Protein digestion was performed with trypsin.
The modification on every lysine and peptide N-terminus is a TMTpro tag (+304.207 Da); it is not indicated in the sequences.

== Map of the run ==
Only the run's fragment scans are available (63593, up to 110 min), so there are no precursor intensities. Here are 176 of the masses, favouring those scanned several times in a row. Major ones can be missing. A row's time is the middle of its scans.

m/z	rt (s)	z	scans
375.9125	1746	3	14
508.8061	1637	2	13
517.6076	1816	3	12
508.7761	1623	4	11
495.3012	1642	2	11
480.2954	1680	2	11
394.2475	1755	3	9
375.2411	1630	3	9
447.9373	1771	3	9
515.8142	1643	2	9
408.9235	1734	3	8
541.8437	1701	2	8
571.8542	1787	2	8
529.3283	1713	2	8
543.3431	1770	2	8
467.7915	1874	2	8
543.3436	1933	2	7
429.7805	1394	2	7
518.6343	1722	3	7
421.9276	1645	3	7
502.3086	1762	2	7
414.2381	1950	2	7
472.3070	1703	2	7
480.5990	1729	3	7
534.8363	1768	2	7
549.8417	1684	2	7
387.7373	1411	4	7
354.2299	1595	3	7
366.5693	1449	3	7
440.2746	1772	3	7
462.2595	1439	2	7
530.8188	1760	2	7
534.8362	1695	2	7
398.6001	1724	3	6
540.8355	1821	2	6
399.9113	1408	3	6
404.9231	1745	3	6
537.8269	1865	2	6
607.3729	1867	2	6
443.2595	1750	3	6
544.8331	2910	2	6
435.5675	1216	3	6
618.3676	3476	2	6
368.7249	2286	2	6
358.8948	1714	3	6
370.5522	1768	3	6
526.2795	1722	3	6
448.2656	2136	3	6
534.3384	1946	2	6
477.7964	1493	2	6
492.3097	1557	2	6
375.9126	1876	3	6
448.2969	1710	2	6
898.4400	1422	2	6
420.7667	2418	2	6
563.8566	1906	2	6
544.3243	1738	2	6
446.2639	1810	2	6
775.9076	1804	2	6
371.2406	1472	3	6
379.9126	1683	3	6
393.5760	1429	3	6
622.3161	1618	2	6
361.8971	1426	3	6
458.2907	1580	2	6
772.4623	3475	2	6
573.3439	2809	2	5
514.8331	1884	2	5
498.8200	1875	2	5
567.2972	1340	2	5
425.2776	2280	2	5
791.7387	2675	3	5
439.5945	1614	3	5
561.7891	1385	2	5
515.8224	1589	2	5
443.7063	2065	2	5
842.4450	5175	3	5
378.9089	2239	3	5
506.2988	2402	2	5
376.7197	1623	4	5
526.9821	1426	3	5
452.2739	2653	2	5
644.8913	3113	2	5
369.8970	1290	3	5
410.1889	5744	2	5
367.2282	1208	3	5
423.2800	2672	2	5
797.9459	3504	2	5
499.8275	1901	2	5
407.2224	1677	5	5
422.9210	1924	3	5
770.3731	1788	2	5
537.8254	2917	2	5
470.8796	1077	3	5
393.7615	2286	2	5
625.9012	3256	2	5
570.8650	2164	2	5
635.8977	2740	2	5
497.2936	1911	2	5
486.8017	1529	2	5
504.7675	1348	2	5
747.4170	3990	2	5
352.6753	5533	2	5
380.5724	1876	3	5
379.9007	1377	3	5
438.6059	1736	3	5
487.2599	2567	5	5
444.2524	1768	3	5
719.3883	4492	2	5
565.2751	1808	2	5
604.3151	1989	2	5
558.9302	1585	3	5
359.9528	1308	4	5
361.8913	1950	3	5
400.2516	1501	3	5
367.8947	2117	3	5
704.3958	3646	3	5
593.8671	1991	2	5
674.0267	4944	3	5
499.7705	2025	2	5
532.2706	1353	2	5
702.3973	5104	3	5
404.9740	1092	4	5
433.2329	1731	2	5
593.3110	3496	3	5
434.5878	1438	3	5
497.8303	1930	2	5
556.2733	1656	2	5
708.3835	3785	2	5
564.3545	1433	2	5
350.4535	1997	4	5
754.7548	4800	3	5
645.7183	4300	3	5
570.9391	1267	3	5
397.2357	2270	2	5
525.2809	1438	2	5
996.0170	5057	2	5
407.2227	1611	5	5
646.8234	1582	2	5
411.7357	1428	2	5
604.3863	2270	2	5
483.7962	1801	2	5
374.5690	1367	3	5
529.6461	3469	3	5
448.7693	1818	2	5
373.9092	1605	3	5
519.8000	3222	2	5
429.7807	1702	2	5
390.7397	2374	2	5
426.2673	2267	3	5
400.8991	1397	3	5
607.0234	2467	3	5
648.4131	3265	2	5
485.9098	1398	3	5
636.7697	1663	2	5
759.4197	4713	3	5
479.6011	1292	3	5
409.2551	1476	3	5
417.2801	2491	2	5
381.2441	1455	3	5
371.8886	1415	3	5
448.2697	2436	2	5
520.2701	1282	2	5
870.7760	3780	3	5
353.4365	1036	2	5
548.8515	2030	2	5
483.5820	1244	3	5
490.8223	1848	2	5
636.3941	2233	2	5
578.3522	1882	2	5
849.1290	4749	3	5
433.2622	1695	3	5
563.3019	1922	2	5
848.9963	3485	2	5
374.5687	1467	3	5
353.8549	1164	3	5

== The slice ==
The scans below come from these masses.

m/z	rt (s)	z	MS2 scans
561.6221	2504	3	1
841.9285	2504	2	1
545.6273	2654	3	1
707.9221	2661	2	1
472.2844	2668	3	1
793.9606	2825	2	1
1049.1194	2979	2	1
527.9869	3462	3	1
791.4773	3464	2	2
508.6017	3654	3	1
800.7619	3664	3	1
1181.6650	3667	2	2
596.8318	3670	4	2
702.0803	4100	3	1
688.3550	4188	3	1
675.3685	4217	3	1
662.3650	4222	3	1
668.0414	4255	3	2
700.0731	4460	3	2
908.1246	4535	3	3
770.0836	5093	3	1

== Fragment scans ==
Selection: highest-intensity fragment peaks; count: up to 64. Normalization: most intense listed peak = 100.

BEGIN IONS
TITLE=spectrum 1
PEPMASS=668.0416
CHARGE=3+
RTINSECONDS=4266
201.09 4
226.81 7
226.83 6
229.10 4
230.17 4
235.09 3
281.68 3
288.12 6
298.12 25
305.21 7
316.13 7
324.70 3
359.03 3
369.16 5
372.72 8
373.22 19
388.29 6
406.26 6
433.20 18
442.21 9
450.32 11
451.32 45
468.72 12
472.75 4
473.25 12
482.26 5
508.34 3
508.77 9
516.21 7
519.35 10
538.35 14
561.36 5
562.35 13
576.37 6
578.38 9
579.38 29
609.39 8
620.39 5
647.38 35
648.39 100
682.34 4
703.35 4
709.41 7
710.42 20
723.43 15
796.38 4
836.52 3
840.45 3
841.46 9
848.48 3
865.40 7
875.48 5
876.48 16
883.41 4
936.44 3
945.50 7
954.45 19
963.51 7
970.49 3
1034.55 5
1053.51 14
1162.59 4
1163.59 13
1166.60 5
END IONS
ID: FDDNSAVLINASK [firm]
Matched peaks:
  451.32 y1
  538.35 y2
  609.39 y3
  723.43 y4
  836.52 y5
  682.34 b3
  796.38 b4
  883.41 b5
  954.45 b6
  1053.51 b7
  1166.60 b8
  865.40 b5-H2O
  936.44 b6-H2O
  305.21 cleaved tag
Looks chimeric with: TLEPMSAEMMQK, charge 3, m/z 668.69; its peaks: b2 519.35, y2 579.38, b3 648.39, y3 710.42, y4 841.46, b5 876.48, b6 963.51, y5 970.49, b7 1034.55, b8 1163.59

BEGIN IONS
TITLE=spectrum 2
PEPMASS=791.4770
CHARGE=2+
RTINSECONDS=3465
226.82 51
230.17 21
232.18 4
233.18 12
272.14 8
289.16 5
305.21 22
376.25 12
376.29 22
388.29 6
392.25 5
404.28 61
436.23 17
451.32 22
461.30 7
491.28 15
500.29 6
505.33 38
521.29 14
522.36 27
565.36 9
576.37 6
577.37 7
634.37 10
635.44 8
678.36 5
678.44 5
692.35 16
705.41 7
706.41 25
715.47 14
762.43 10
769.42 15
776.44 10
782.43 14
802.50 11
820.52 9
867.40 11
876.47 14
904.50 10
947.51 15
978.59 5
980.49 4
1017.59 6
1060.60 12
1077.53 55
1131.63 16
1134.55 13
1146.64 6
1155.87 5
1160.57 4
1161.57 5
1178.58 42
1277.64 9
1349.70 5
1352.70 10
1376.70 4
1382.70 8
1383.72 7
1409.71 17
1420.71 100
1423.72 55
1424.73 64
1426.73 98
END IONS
ID: SELQNAIAK [firm]
Matched peaks:
  451.32 y1
  522.36 y2
  635.44 y3
  820.52 y5
  392.25 b1
  521.29 b2
  634.37 b3
  762.43 b4
  876.47 b5
  947.51 b6
  1060.60 b7
  1131.63 b8
  505.33 y2-NH3
  305.21 cleaved tag
Looks chimeric with: VTPLSQSEFNR, charge 2, m/z 791.43; its peaks: y2 289.16, y3 436.23, b4 715.47, b5 802.50, y7 867.40, b7 1017.59, y9 1077.53, b8 1146.64, y10 1178.58

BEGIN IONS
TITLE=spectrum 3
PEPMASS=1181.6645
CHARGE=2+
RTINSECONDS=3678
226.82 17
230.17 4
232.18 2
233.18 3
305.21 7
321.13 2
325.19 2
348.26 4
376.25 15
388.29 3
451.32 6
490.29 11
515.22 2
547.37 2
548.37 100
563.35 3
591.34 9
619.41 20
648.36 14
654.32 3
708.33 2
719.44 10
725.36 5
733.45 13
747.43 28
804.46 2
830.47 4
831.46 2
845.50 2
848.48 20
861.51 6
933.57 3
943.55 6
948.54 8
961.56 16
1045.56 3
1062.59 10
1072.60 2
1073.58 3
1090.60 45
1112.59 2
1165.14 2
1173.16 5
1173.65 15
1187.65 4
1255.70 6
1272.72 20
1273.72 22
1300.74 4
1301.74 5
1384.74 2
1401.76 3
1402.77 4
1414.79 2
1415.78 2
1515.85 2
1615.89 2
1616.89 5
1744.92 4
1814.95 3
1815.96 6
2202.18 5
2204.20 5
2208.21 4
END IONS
ID: ANTGVTLEPINSQNAPK [firm]
Matched peaks:
  451.32 y1
  548.37 y2
  619.41 y3
  733.45 y4
  861.51 y5
  948.54 y6
  1062.59 y7
  1272.72 y9
  1401.76 y10
  1615.89 y12
  376.25 b1
  490.29 b2
  591.34 b3
  648.36 b4
  747.43 b5
  848.48 b6
  961.56 b7
  1090.60 b8
  1187.65 b9
  1300.74 b10
  1414.79 b11
  1814.95 b15
  1045.56 y7-NH3
  1255.70 y9-NH3
  1384.74 y10-NH3
  830.47 b6-H2O
  943.55 b7-H2O
  1072.60 b8-H2O
  1073.58 b8-NH3
  348.26 a1
  563.35 a3
  719.44 a5
  933.57 a7
  1173.16 prec-NH3++
  325.19 internal-PIN
  654.32 internal-PINSQN
  305.21 cleaved tag
  1273.72 y9 iso1
  1301.74 b10 iso1
  1402.77 y10 iso1
  1815.96 b15 iso1

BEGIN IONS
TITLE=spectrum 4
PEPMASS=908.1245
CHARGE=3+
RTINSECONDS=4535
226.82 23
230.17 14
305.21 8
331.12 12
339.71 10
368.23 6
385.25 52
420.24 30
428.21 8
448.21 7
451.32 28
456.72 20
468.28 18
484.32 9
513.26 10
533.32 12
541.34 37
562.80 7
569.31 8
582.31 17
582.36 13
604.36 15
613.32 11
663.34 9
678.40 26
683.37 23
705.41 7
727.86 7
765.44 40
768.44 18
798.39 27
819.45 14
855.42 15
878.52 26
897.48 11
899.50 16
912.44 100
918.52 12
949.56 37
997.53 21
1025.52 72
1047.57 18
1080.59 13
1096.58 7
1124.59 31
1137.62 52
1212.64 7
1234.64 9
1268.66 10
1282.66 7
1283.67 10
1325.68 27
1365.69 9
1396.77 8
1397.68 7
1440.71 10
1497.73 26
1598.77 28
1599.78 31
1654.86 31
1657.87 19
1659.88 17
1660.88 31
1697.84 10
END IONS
ID: YNTN[+0.9840]GGIVTGDGMGMALSHGVPLR [firm]
Matched peaks:
  385.25 y3
  484.32 y4
  541.34 y5
  678.40 y6
  339.71 y6++
  765.44 y7
  878.52 y8
  949.56 y9
  1080.59 y10
  1137.62 y11
  569.31 y11++
  1268.66 y12
  1325.68 y13
  663.34 y13++
  1440.71 y14
  1497.73 y15
  1598.77 y16
  1697.84 y17
  468.28 b1
  683.37 b3
  798.39 b4
  855.42 b5
  912.44 b6
  1025.52 b7
  1124.59 b8
  1282.66 b10
  1397.68 b11
  368.23 y3-NH3
  997.53 a7
  331.12 internal-NTN[+0.9840]
  305.21 cleaved tag
  1283.67 b10 iso1
  1599.78 y16 iso1

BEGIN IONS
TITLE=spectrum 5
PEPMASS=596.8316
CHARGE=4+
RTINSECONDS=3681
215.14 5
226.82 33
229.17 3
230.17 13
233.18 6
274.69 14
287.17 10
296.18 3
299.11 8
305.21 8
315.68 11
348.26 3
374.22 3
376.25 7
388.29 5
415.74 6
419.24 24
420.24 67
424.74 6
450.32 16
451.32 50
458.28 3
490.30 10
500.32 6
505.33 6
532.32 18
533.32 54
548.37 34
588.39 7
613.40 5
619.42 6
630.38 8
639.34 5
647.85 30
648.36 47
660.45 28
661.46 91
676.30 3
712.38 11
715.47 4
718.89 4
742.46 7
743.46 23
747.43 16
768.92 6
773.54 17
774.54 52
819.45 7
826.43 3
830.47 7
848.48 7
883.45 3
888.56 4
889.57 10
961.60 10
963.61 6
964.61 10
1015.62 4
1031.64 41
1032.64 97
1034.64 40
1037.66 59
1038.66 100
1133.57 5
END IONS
Relative to scan 3, the neutral mass is about 21.98 Da heavier. Shared peaks include that scan's b1, b2, b4, b5, b6, y1 and y2.
ID: ANTGVTLEPINSQNAPK with a sodium ion in place of a proton (+21.982 Da) (unlocalised) [good]
Matched peaks:
  451.32 y1
  548.37 y2
  274.69 y2++
  712.38 y10++
  768.92 y11++
  819.45 y12++
  376.25 b1
  490.30 b2
  648.36 b4
  747.43 b5
  848.48 b6
  830.47 b6-H2O
  348.26 a1
  305.21 cleaved tag

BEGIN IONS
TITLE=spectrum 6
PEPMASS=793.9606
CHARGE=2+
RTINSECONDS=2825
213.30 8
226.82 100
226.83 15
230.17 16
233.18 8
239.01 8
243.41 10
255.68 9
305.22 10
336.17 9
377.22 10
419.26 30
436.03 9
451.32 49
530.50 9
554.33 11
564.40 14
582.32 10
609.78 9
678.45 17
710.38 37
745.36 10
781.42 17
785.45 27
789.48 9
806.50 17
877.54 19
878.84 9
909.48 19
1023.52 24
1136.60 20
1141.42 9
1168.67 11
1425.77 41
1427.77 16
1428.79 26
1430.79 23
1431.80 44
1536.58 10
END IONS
ID: NYQAQNLK [firm]
Matched peaks:
  451.32 y1
  564.40 y2
  678.45 y3
  806.50 y4
  877.54 y5
  1168.67 y7
  419.26 b1
  582.32 b2
  710.38 b3
  781.42 b4
  909.48 b5
  1023.52 b6
  1136.60 b7
  789.48 y4-NH3
  554.33 a2
  785.45 prec-NH3++
  305.22 cleaved tag

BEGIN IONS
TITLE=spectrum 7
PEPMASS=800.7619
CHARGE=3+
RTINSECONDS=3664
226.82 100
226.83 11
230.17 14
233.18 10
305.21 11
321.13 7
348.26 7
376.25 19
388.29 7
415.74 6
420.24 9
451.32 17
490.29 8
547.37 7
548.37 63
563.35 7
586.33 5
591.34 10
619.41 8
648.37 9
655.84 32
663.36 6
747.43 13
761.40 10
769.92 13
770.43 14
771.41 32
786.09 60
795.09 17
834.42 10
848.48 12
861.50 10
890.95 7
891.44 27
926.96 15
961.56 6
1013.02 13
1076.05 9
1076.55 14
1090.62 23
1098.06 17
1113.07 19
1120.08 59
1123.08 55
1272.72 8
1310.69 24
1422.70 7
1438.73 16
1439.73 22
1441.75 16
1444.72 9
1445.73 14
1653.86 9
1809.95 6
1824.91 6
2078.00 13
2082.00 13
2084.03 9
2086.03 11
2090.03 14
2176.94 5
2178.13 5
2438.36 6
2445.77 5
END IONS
ID: none found

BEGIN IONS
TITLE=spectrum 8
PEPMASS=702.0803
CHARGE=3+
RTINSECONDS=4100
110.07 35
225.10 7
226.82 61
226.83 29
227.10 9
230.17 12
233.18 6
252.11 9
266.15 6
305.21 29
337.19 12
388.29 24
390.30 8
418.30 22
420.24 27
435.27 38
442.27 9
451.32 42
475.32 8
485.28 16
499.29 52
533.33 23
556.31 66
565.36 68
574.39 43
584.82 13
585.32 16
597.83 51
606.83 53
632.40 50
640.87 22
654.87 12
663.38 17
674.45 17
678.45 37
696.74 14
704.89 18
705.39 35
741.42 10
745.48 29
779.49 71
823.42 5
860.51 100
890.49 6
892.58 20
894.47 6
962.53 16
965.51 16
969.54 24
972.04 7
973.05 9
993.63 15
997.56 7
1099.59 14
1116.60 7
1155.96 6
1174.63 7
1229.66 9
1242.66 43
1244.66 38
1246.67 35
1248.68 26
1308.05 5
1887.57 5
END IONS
ID: DLVIDHNTITINK [firm]
Matched peaks:
  451.32 y1
  565.36 y2
  678.45 y3
  779.49 y4
  892.58 y5
  993.63 y6
  420.24 b1
  533.33 b2
  632.40 b3
  745.48 b4
  860.51 b5
  997.56 b6
  499.29 b6++
  556.31 b7++
  606.83 b8++
  663.38 b9++
  597.83 b8-H2O++
  654.87 b9-NH3++
  704.89 b10-H2O++
  252.11 internal-HN
  110.07 immonium H
  305.21 cleaved tag

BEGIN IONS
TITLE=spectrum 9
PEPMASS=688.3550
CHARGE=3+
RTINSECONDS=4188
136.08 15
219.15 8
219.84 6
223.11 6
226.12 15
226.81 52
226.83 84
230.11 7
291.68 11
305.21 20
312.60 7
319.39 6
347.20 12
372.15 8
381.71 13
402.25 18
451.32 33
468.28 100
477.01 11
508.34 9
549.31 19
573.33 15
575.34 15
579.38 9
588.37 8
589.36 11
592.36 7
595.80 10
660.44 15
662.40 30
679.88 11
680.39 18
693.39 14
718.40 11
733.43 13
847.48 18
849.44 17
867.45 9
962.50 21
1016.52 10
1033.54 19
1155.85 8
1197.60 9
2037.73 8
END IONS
ID: YPQSSYADNALFVAGR [firm]
Matched peaks:
  402.25 y4
  549.31 y5
  662.40 y6
  733.43 y7
  847.48 y8
  962.50 y9
  1033.54 y10
  468.28 b1
  693.39 b3
  867.45 b5
  1016.52 y10-NH3
  849.44 b5-H2O
  372.15 internal-ADNA
  136.08 immonium Y
  305.21 cleaved tag

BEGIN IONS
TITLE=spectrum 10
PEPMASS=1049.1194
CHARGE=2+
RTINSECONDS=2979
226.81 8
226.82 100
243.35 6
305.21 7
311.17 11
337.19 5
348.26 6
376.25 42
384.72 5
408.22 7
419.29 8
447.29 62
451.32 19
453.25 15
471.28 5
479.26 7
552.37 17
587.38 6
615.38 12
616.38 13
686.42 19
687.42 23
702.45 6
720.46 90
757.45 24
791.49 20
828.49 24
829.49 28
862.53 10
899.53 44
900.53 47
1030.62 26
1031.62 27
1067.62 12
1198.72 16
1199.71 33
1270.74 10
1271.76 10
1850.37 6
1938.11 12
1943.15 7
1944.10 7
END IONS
ID: AAPAAAAAPAPAAAPATK [firm]
Matched peaks:
  451.32 y1
  552.37 y2
  720.46 y4
  791.49 y5
  862.53 y6
  1030.62 y8
  1198.72 y10
  376.25 b1
  447.29 b2
  615.38 b4
  686.42 b5
  757.45 b6
  828.49 b7
  899.53 b8
  1067.62 b10
  702.45 y4-H2O
  348.26 a1
  419.29 a2
  587.38 a4
  311.17 internal-APAA
  337.19 internal-APAP
  408.22 internal-PAPAA
  453.25 internal-PAAAAA
  479.26 internal-PAPAAA
  305.21 cleaved tag
  900.53 b8 iso1
  1031.62 y8 iso1

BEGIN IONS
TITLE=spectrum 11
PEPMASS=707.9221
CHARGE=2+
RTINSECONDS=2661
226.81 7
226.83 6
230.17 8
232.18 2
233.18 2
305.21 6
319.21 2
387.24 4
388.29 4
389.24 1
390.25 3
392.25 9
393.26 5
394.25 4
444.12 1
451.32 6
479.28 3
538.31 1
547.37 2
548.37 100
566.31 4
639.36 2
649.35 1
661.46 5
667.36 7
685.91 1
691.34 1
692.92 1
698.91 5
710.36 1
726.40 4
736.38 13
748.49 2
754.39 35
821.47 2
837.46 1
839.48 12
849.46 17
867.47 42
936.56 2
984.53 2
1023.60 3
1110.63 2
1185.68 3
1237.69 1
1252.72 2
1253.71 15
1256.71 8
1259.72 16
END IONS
ID: SSSTSIPK [firm]
Matched peaks:
  451.32 y1
  548.37 y2
  661.46 y3
  748.49 y4
  936.56 y6
  1023.60 y7
  392.25 b1
  479.28 b2
  566.31 b3
  667.36 b4
  754.39 b5
  867.47 b6
  649.35 b4-H2O
  736.38 b5-H2O
  849.46 b6-H2O
  538.31 a3
  639.36 a4
  726.40 a5
  839.48 a6
  698.91 prec-H2O++
  305.21 cleaved tag

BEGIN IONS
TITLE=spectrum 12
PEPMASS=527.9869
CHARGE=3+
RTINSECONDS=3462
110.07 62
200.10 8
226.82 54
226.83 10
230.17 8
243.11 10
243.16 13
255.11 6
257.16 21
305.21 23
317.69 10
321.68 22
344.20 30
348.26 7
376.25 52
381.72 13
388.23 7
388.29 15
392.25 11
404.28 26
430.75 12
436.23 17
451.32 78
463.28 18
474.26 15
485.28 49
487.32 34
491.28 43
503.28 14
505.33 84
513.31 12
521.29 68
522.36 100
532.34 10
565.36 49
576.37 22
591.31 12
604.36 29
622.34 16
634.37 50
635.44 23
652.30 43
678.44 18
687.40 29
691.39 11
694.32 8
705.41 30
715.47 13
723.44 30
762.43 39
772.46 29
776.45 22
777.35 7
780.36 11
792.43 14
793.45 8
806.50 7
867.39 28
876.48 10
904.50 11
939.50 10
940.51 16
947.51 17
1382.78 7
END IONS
Same neutral mass as scan 2, in a different charge state and at about the same time. Recurring here: scan 2's b2, b3, b4, b5, b6, y1, y2 and y3.
ID: SELQNAIAK [firm]
Matched peaks:
  451.32 y1
  522.36 y2
  635.44 y3
  392.25 b1
  521.29 b2
  634.37 b3
  762.43 b4
  876.48 b5
  947.51 b6
  505.33 y2-NH3
  503.28 b2-H2O
  305.21 cleaved tag
Looks chimeric with: ASIFHIEGDPDHPVNR, charge 4, m/z 527.78; its peaks: y3 388.23, b2 463.28, y4 485.28, b3 576.37, y5 622.34, b4 723.44

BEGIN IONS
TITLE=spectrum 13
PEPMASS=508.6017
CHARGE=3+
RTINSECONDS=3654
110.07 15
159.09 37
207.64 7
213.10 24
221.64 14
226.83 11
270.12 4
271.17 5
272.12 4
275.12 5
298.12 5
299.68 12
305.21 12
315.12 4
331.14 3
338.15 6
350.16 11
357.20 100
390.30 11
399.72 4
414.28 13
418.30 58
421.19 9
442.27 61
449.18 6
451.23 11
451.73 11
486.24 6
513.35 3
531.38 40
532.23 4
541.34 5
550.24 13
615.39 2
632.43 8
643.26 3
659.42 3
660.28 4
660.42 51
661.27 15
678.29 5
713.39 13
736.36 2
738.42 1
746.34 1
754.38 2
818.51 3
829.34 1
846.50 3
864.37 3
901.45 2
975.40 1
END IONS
ID: LLEWQEAHHG [firm]
Matched peaks:
  213.10 y2
  350.16 y3
  421.19 y4
  550.24 y5
  678.29 y6
  864.37 y7
  418.30 b1
  531.38 b2
  660.42 b3
  846.50 b4
  532.23 y5-H2O
  660.28 y6-H2O
  661.27 y6-NH3
  331.14 y6-NH3++
  975.40 y8-H2O
  390.30 a1
  632.43 a3
  818.51 a4
  275.12 internal-HH
  338.15 internal-EAH
  110.07 immonium H
  159.09 immonium W
  305.21 cleaved tag

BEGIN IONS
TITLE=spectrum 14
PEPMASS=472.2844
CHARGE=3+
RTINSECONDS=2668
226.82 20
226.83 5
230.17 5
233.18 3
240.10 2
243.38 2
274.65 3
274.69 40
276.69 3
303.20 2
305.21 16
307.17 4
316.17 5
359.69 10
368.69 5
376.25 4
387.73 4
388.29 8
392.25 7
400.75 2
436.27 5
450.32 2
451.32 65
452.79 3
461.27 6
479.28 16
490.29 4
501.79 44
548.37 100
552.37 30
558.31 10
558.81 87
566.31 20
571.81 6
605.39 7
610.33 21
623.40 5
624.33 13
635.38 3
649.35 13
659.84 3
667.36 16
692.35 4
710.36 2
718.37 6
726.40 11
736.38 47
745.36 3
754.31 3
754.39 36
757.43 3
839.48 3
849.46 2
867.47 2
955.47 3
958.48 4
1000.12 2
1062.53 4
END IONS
Same neutral mass as scan 11, at another charge and at about the same time. Shared peaks include scan 11's b1, b2, b3, b4, b5, b6, y1 and y2.
ID: SSSTSIPK [firm]
Matched peaks:
  451.32 y1
  548.37 y2
  274.69 y2++
  392.25 b1
  479.28 b2
  566.31 b3
  667.36 b4
  754.39 b5
  867.47 b6
  461.27 b2-H2O
  649.35 b4-H2O
  736.38 b5-H2O
  849.46 b6-H2O
  726.40 a5
  839.48 a6
  305.21 cleaved tag

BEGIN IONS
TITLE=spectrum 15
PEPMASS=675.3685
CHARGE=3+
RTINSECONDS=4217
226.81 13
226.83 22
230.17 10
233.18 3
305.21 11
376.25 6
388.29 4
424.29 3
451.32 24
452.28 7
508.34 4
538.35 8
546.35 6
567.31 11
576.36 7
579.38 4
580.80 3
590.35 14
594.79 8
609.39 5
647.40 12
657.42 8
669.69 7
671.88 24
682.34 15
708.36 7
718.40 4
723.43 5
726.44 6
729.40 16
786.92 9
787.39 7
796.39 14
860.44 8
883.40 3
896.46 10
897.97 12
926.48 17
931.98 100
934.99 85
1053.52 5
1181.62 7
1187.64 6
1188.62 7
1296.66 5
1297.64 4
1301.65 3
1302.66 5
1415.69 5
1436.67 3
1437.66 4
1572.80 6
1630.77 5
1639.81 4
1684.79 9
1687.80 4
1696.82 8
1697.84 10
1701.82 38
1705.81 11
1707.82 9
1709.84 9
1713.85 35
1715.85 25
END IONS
ID: none found

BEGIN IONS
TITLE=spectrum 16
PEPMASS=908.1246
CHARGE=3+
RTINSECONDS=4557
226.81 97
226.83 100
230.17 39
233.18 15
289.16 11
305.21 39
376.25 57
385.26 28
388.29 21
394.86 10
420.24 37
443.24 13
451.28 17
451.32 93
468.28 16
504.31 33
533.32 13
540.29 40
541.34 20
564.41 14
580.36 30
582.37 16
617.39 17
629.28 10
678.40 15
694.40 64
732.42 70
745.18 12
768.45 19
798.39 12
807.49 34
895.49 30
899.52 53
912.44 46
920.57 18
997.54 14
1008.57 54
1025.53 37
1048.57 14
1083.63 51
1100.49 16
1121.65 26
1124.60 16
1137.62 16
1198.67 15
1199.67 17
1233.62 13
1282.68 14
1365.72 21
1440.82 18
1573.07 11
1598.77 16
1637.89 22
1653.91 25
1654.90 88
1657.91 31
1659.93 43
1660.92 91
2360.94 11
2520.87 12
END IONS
The same precursor as scan 4 and at about the same time. Recurring here: scan 4's b7, b8, b10, y3, y5, y6, y11 and y16.
ID: YNTN[+0.9840]GGIVTGDGMGMALSHGVPLR [fair] or YN[+0.9840]TNGGIVTGDGMGMALSHGVPLR [speculative]
The doubt is over which residue is modified.
Matched peaks for the leading candidate:
  385.26 y3
  541.34 y5
  678.40 y6
  1137.62 y11
  1598.77 y16
  468.28 b1
  798.39 b4
  912.44 b6
  1025.53 b7
  1124.60 b8
  1282.68 b10
  305.21 cleaved tag

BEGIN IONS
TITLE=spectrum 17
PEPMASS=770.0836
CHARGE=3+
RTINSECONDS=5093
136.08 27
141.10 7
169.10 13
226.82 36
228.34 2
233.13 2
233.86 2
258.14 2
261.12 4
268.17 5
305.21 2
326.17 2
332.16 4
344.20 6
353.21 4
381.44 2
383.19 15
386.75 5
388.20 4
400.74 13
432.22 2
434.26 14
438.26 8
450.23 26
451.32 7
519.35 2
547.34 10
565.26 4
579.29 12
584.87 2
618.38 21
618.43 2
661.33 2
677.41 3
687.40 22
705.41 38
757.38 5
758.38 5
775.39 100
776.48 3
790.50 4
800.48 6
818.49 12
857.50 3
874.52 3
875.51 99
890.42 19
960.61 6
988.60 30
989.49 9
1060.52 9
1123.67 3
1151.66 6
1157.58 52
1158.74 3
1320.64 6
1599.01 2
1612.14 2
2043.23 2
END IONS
ID: Q[+0.9840]IASLGIYPAVDPLDSTSR [firm]
Matched peaks:
  450.23 y4
  565.26 y5
  775.39 y7
  388.20 y7++
  890.42 y8
  989.49 y9
  1060.52 y10
  1157.58 y11
  579.29 y11++
  1320.64 y12
  434.26 b1
  547.34 b2
  618.38 b3
  705.41 b4
  818.49 b5
  875.51 b6
  988.60 b7
  1151.66 b8
  432.22 y4-H2O
  757.38 y7-H2O
  687.40 b4-H2O
  800.48 b5-H2O
  857.50 b6-H2O
  519.35 a2
  677.41 a4
  790.50 a5
  960.61 a7
  141.10 internal-PA-CO
  169.10 internal-PA
  233.13 internal-YP-CO
  258.14 internal-SLG
  261.12 internal-YP
  268.17 internal-PAV
  326.17 internal-DPL
  332.16 internal-YPA
  383.19 internal-PAVD
  136.08 immonium Y
  305.21 cleaved tag

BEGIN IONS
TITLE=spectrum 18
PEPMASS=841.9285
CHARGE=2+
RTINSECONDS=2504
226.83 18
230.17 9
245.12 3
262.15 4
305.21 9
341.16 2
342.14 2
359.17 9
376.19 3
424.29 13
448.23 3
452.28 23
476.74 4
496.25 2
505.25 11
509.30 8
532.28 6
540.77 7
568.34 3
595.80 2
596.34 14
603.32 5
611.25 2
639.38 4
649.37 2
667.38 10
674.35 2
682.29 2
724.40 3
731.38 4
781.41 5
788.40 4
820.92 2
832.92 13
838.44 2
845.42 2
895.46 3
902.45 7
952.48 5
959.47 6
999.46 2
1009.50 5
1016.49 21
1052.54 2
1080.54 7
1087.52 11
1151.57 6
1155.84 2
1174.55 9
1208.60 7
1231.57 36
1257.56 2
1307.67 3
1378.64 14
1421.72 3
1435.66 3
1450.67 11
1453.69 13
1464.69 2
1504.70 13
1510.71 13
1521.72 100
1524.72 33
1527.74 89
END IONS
ID: FGSAGGGGGGAAGVNSR [firm]
Matched peaks:
  262.15 y2
  376.19 y3
  532.28 y5
  603.32 y6
  674.35 y7
  731.38 y8
  788.40 y9
  845.42 y10
  902.45 y11
  959.47 y12
  1016.49 y13
  1087.52 y14
  1174.55 y15
  1231.57 y16
  452.28 b1
  509.30 b2
  596.34 b3
  667.38 b4
  724.40 b5
  781.41 b6
  838.44 b7
  895.46 b8
  952.48 b9
  1009.50 b10
  1080.54 b11
  1151.57 b12
  1208.60 b13
  1307.67 b14
  1421.72 b15
  245.12 y2-NH3
  359.17 y3-NH3
  999.46 y13-NH3
  649.37 b4-H2O
  424.29 a1
  568.34 a3
  639.38 a4
  1052.54 a11
  832.92 prec-H2O++
  305.21 cleaved tag

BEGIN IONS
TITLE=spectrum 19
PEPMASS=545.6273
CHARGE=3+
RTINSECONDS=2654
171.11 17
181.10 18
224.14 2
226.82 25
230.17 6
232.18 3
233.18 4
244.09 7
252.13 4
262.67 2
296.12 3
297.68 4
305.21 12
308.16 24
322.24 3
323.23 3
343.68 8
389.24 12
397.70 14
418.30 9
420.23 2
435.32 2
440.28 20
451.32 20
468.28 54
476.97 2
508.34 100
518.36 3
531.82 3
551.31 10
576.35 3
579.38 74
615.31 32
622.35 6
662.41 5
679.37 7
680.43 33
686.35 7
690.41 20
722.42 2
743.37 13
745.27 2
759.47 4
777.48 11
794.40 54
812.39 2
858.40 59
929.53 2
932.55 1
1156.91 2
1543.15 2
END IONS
ID: YM[+15.9949]AGDPTAGK [firm]
Matched peaks:
  451.32 y1
  508.34 y2
  579.38 y3
  680.43 y4
  777.48 y5
  389.24 y5++
  468.28 b1
  615.31 b2
  686.35 b3
  743.37 b4
  858.40 b5
  662.41 y4-H2O
  759.47 y5-H2O
  551.31 b2-CH4SO
  622.35 b3-CH4SO
  679.37 b4-CH4SO
  794.40 b5-CH4SO
  440.28 a1
  244.09 internal-AGD
  305.21 cleaved tag

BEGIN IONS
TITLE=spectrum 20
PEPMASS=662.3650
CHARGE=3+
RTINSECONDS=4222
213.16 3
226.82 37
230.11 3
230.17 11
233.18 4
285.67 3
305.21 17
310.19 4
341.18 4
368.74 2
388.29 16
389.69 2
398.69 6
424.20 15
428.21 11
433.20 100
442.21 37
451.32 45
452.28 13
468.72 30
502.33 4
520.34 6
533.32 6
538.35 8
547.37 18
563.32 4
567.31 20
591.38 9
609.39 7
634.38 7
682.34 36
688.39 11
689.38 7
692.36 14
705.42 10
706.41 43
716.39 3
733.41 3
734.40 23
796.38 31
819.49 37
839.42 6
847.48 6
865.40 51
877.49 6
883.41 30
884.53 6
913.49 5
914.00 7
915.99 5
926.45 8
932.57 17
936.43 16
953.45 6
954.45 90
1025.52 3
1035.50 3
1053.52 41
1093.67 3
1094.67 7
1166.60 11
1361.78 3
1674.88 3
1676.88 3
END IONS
Against scan 1, the neutral mass is about 17.03 Da lighter. The peaks in common include scan 1's b4, b5, b6, b7, b8, y1, y2 and y3. Shifted by that mass: that scan's y4 to 706.41, y5 to 819.49.
ID: FDDNSAVLIN[-17.0265]ASK [fair]
Matched peaks:
  451.32 y1
  538.35 y2
  609.39 y3
  706.41 y4
  819.49 y5
  932.57 y6
  452.28 b1
  567.31 b2
  682.34 b3
  796.38 b4
  883.41 b5
  954.45 b6
  1053.52 b7
  1166.60 b8
  520.34 y2-H2O
  591.38 y3-H2O
  688.39 y4-H2O
  689.38 y4-NH3
  865.40 b5-H2O
  936.43 b6-H2O
  1035.50 b7-H2O
  926.45 a6
  1025.52 a7
  213.16 internal-VL
  305.21 cleaved tag

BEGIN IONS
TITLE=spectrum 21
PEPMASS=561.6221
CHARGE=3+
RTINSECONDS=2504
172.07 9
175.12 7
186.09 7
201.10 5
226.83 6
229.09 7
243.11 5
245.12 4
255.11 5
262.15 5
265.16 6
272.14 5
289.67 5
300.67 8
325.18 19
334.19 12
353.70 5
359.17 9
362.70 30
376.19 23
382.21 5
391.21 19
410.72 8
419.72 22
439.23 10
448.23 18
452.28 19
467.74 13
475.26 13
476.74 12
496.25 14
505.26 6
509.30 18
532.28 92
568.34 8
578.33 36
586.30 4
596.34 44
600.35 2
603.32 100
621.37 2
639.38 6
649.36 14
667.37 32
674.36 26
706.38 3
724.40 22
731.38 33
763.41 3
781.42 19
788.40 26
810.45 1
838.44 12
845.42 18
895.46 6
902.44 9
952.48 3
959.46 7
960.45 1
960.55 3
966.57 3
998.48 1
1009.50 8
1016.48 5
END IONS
The same neutral mass as scan 18, in a different charge state and at about the same time. The peaks in common include scan 18's y6, y7, y8, y9, y10, y11, y12 and y13.
ID: FGSAGGGGGGAAGVNSR [firm]
Matched peaks:
  175.12 y1
  262.15 y2
  376.19 y3
  475.26 y4
  532.28 y5
  603.32 y6
  674.36 y7
  731.38 y8
  788.40 y9
  845.42 y10
  902.44 y11
  959.46 y12
  1016.48 y13
  452.28 b1
  509.30 b2
  596.34 b3
  667.37 b4
  724.40 b5
  781.42 b6
  838.44 b7
  895.46 b8
  952.48 b9
  1009.50 b10
  245.12 y2-NH3
  359.17 y3-NH3
  586.30 y6-NH3
  998.48 y13-H2O
  578.33 b3-H2O
  649.36 b4-H2O
  706.38 b5-H2O
  763.41 b6-H2O
  568.34 a3
  639.38 a4
  810.45 a7
  172.07 internal-GGG
  186.09 internal-AGG
  229.09 internal-GGGG
  243.11 internal-AGGG

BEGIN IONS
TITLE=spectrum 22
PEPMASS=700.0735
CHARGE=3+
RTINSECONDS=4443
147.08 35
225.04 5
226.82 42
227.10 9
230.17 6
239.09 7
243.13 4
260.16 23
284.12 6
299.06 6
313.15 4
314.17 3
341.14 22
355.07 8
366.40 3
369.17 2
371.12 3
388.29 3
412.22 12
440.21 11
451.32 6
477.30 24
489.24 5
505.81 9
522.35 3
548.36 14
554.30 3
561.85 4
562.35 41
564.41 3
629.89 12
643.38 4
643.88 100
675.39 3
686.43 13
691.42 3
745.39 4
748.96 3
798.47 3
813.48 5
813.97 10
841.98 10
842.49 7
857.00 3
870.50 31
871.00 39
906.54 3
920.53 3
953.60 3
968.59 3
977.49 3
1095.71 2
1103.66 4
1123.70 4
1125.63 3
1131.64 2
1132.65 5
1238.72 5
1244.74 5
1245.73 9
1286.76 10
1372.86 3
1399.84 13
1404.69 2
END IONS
ID: TKDGIYLPEGGVIQ [firm]
Matched peaks:
  147.08 y1
  260.16 y2
  953.60 b3
  477.30 b3++
  505.81 b4++
  1123.70 b5
  562.35 b5++
  1286.76 b6
  643.88 b6++
  1399.84 b7
  748.96 b8++
  813.48 b9++
  841.98 b10++
  870.50 b11++
  243.13 y2-NH3
  691.42 b7-H2O++
  1095.71 a5
  227.10 internal-PE
  284.12 internal-PEG
  341.14 internal-PEGG
  440.21 internal-PEGGV
  813.97 b9++ iso1
  871.00 b11++ iso1

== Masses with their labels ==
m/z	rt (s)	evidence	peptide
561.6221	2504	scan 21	FGSAGGGGGGAAGVNSR
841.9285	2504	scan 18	FGSAGGGGGGAAGVNSR
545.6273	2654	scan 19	YM[+15.9949]AGDPTAGK
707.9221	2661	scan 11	SSSTSIPK
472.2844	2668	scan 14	SSSTSIPK
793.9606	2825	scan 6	NYQAQNLK
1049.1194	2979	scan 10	AAPAAAAAPAPAAAPATK
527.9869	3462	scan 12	SELQNAIAK
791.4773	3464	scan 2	SELQNAIAK
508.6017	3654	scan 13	LLEWQEAHHG
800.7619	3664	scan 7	unknown
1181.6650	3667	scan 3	ANTGVTLEPINSQNAPK
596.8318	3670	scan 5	ANTGVTLEPINSQNAPK, carrying a sodium ion in place of a proton (+21.982 Da) at an undetermined site
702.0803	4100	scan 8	DLVIDHNTITINK
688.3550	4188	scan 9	YPQSSYADNALFVAGR
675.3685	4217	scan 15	unknown
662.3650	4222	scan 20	FDDNSAVLIN[-17.0265]ASK (uncertain)
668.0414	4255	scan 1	FDDNSAVLINASK
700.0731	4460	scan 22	TKDGIYLPEGGVIQ
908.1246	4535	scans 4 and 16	YNTN[+0.9840]GGIVTGDGMGMALSHGVPLR
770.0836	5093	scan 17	Q[+0.9840]IASLGIYPAVDPLDSTSR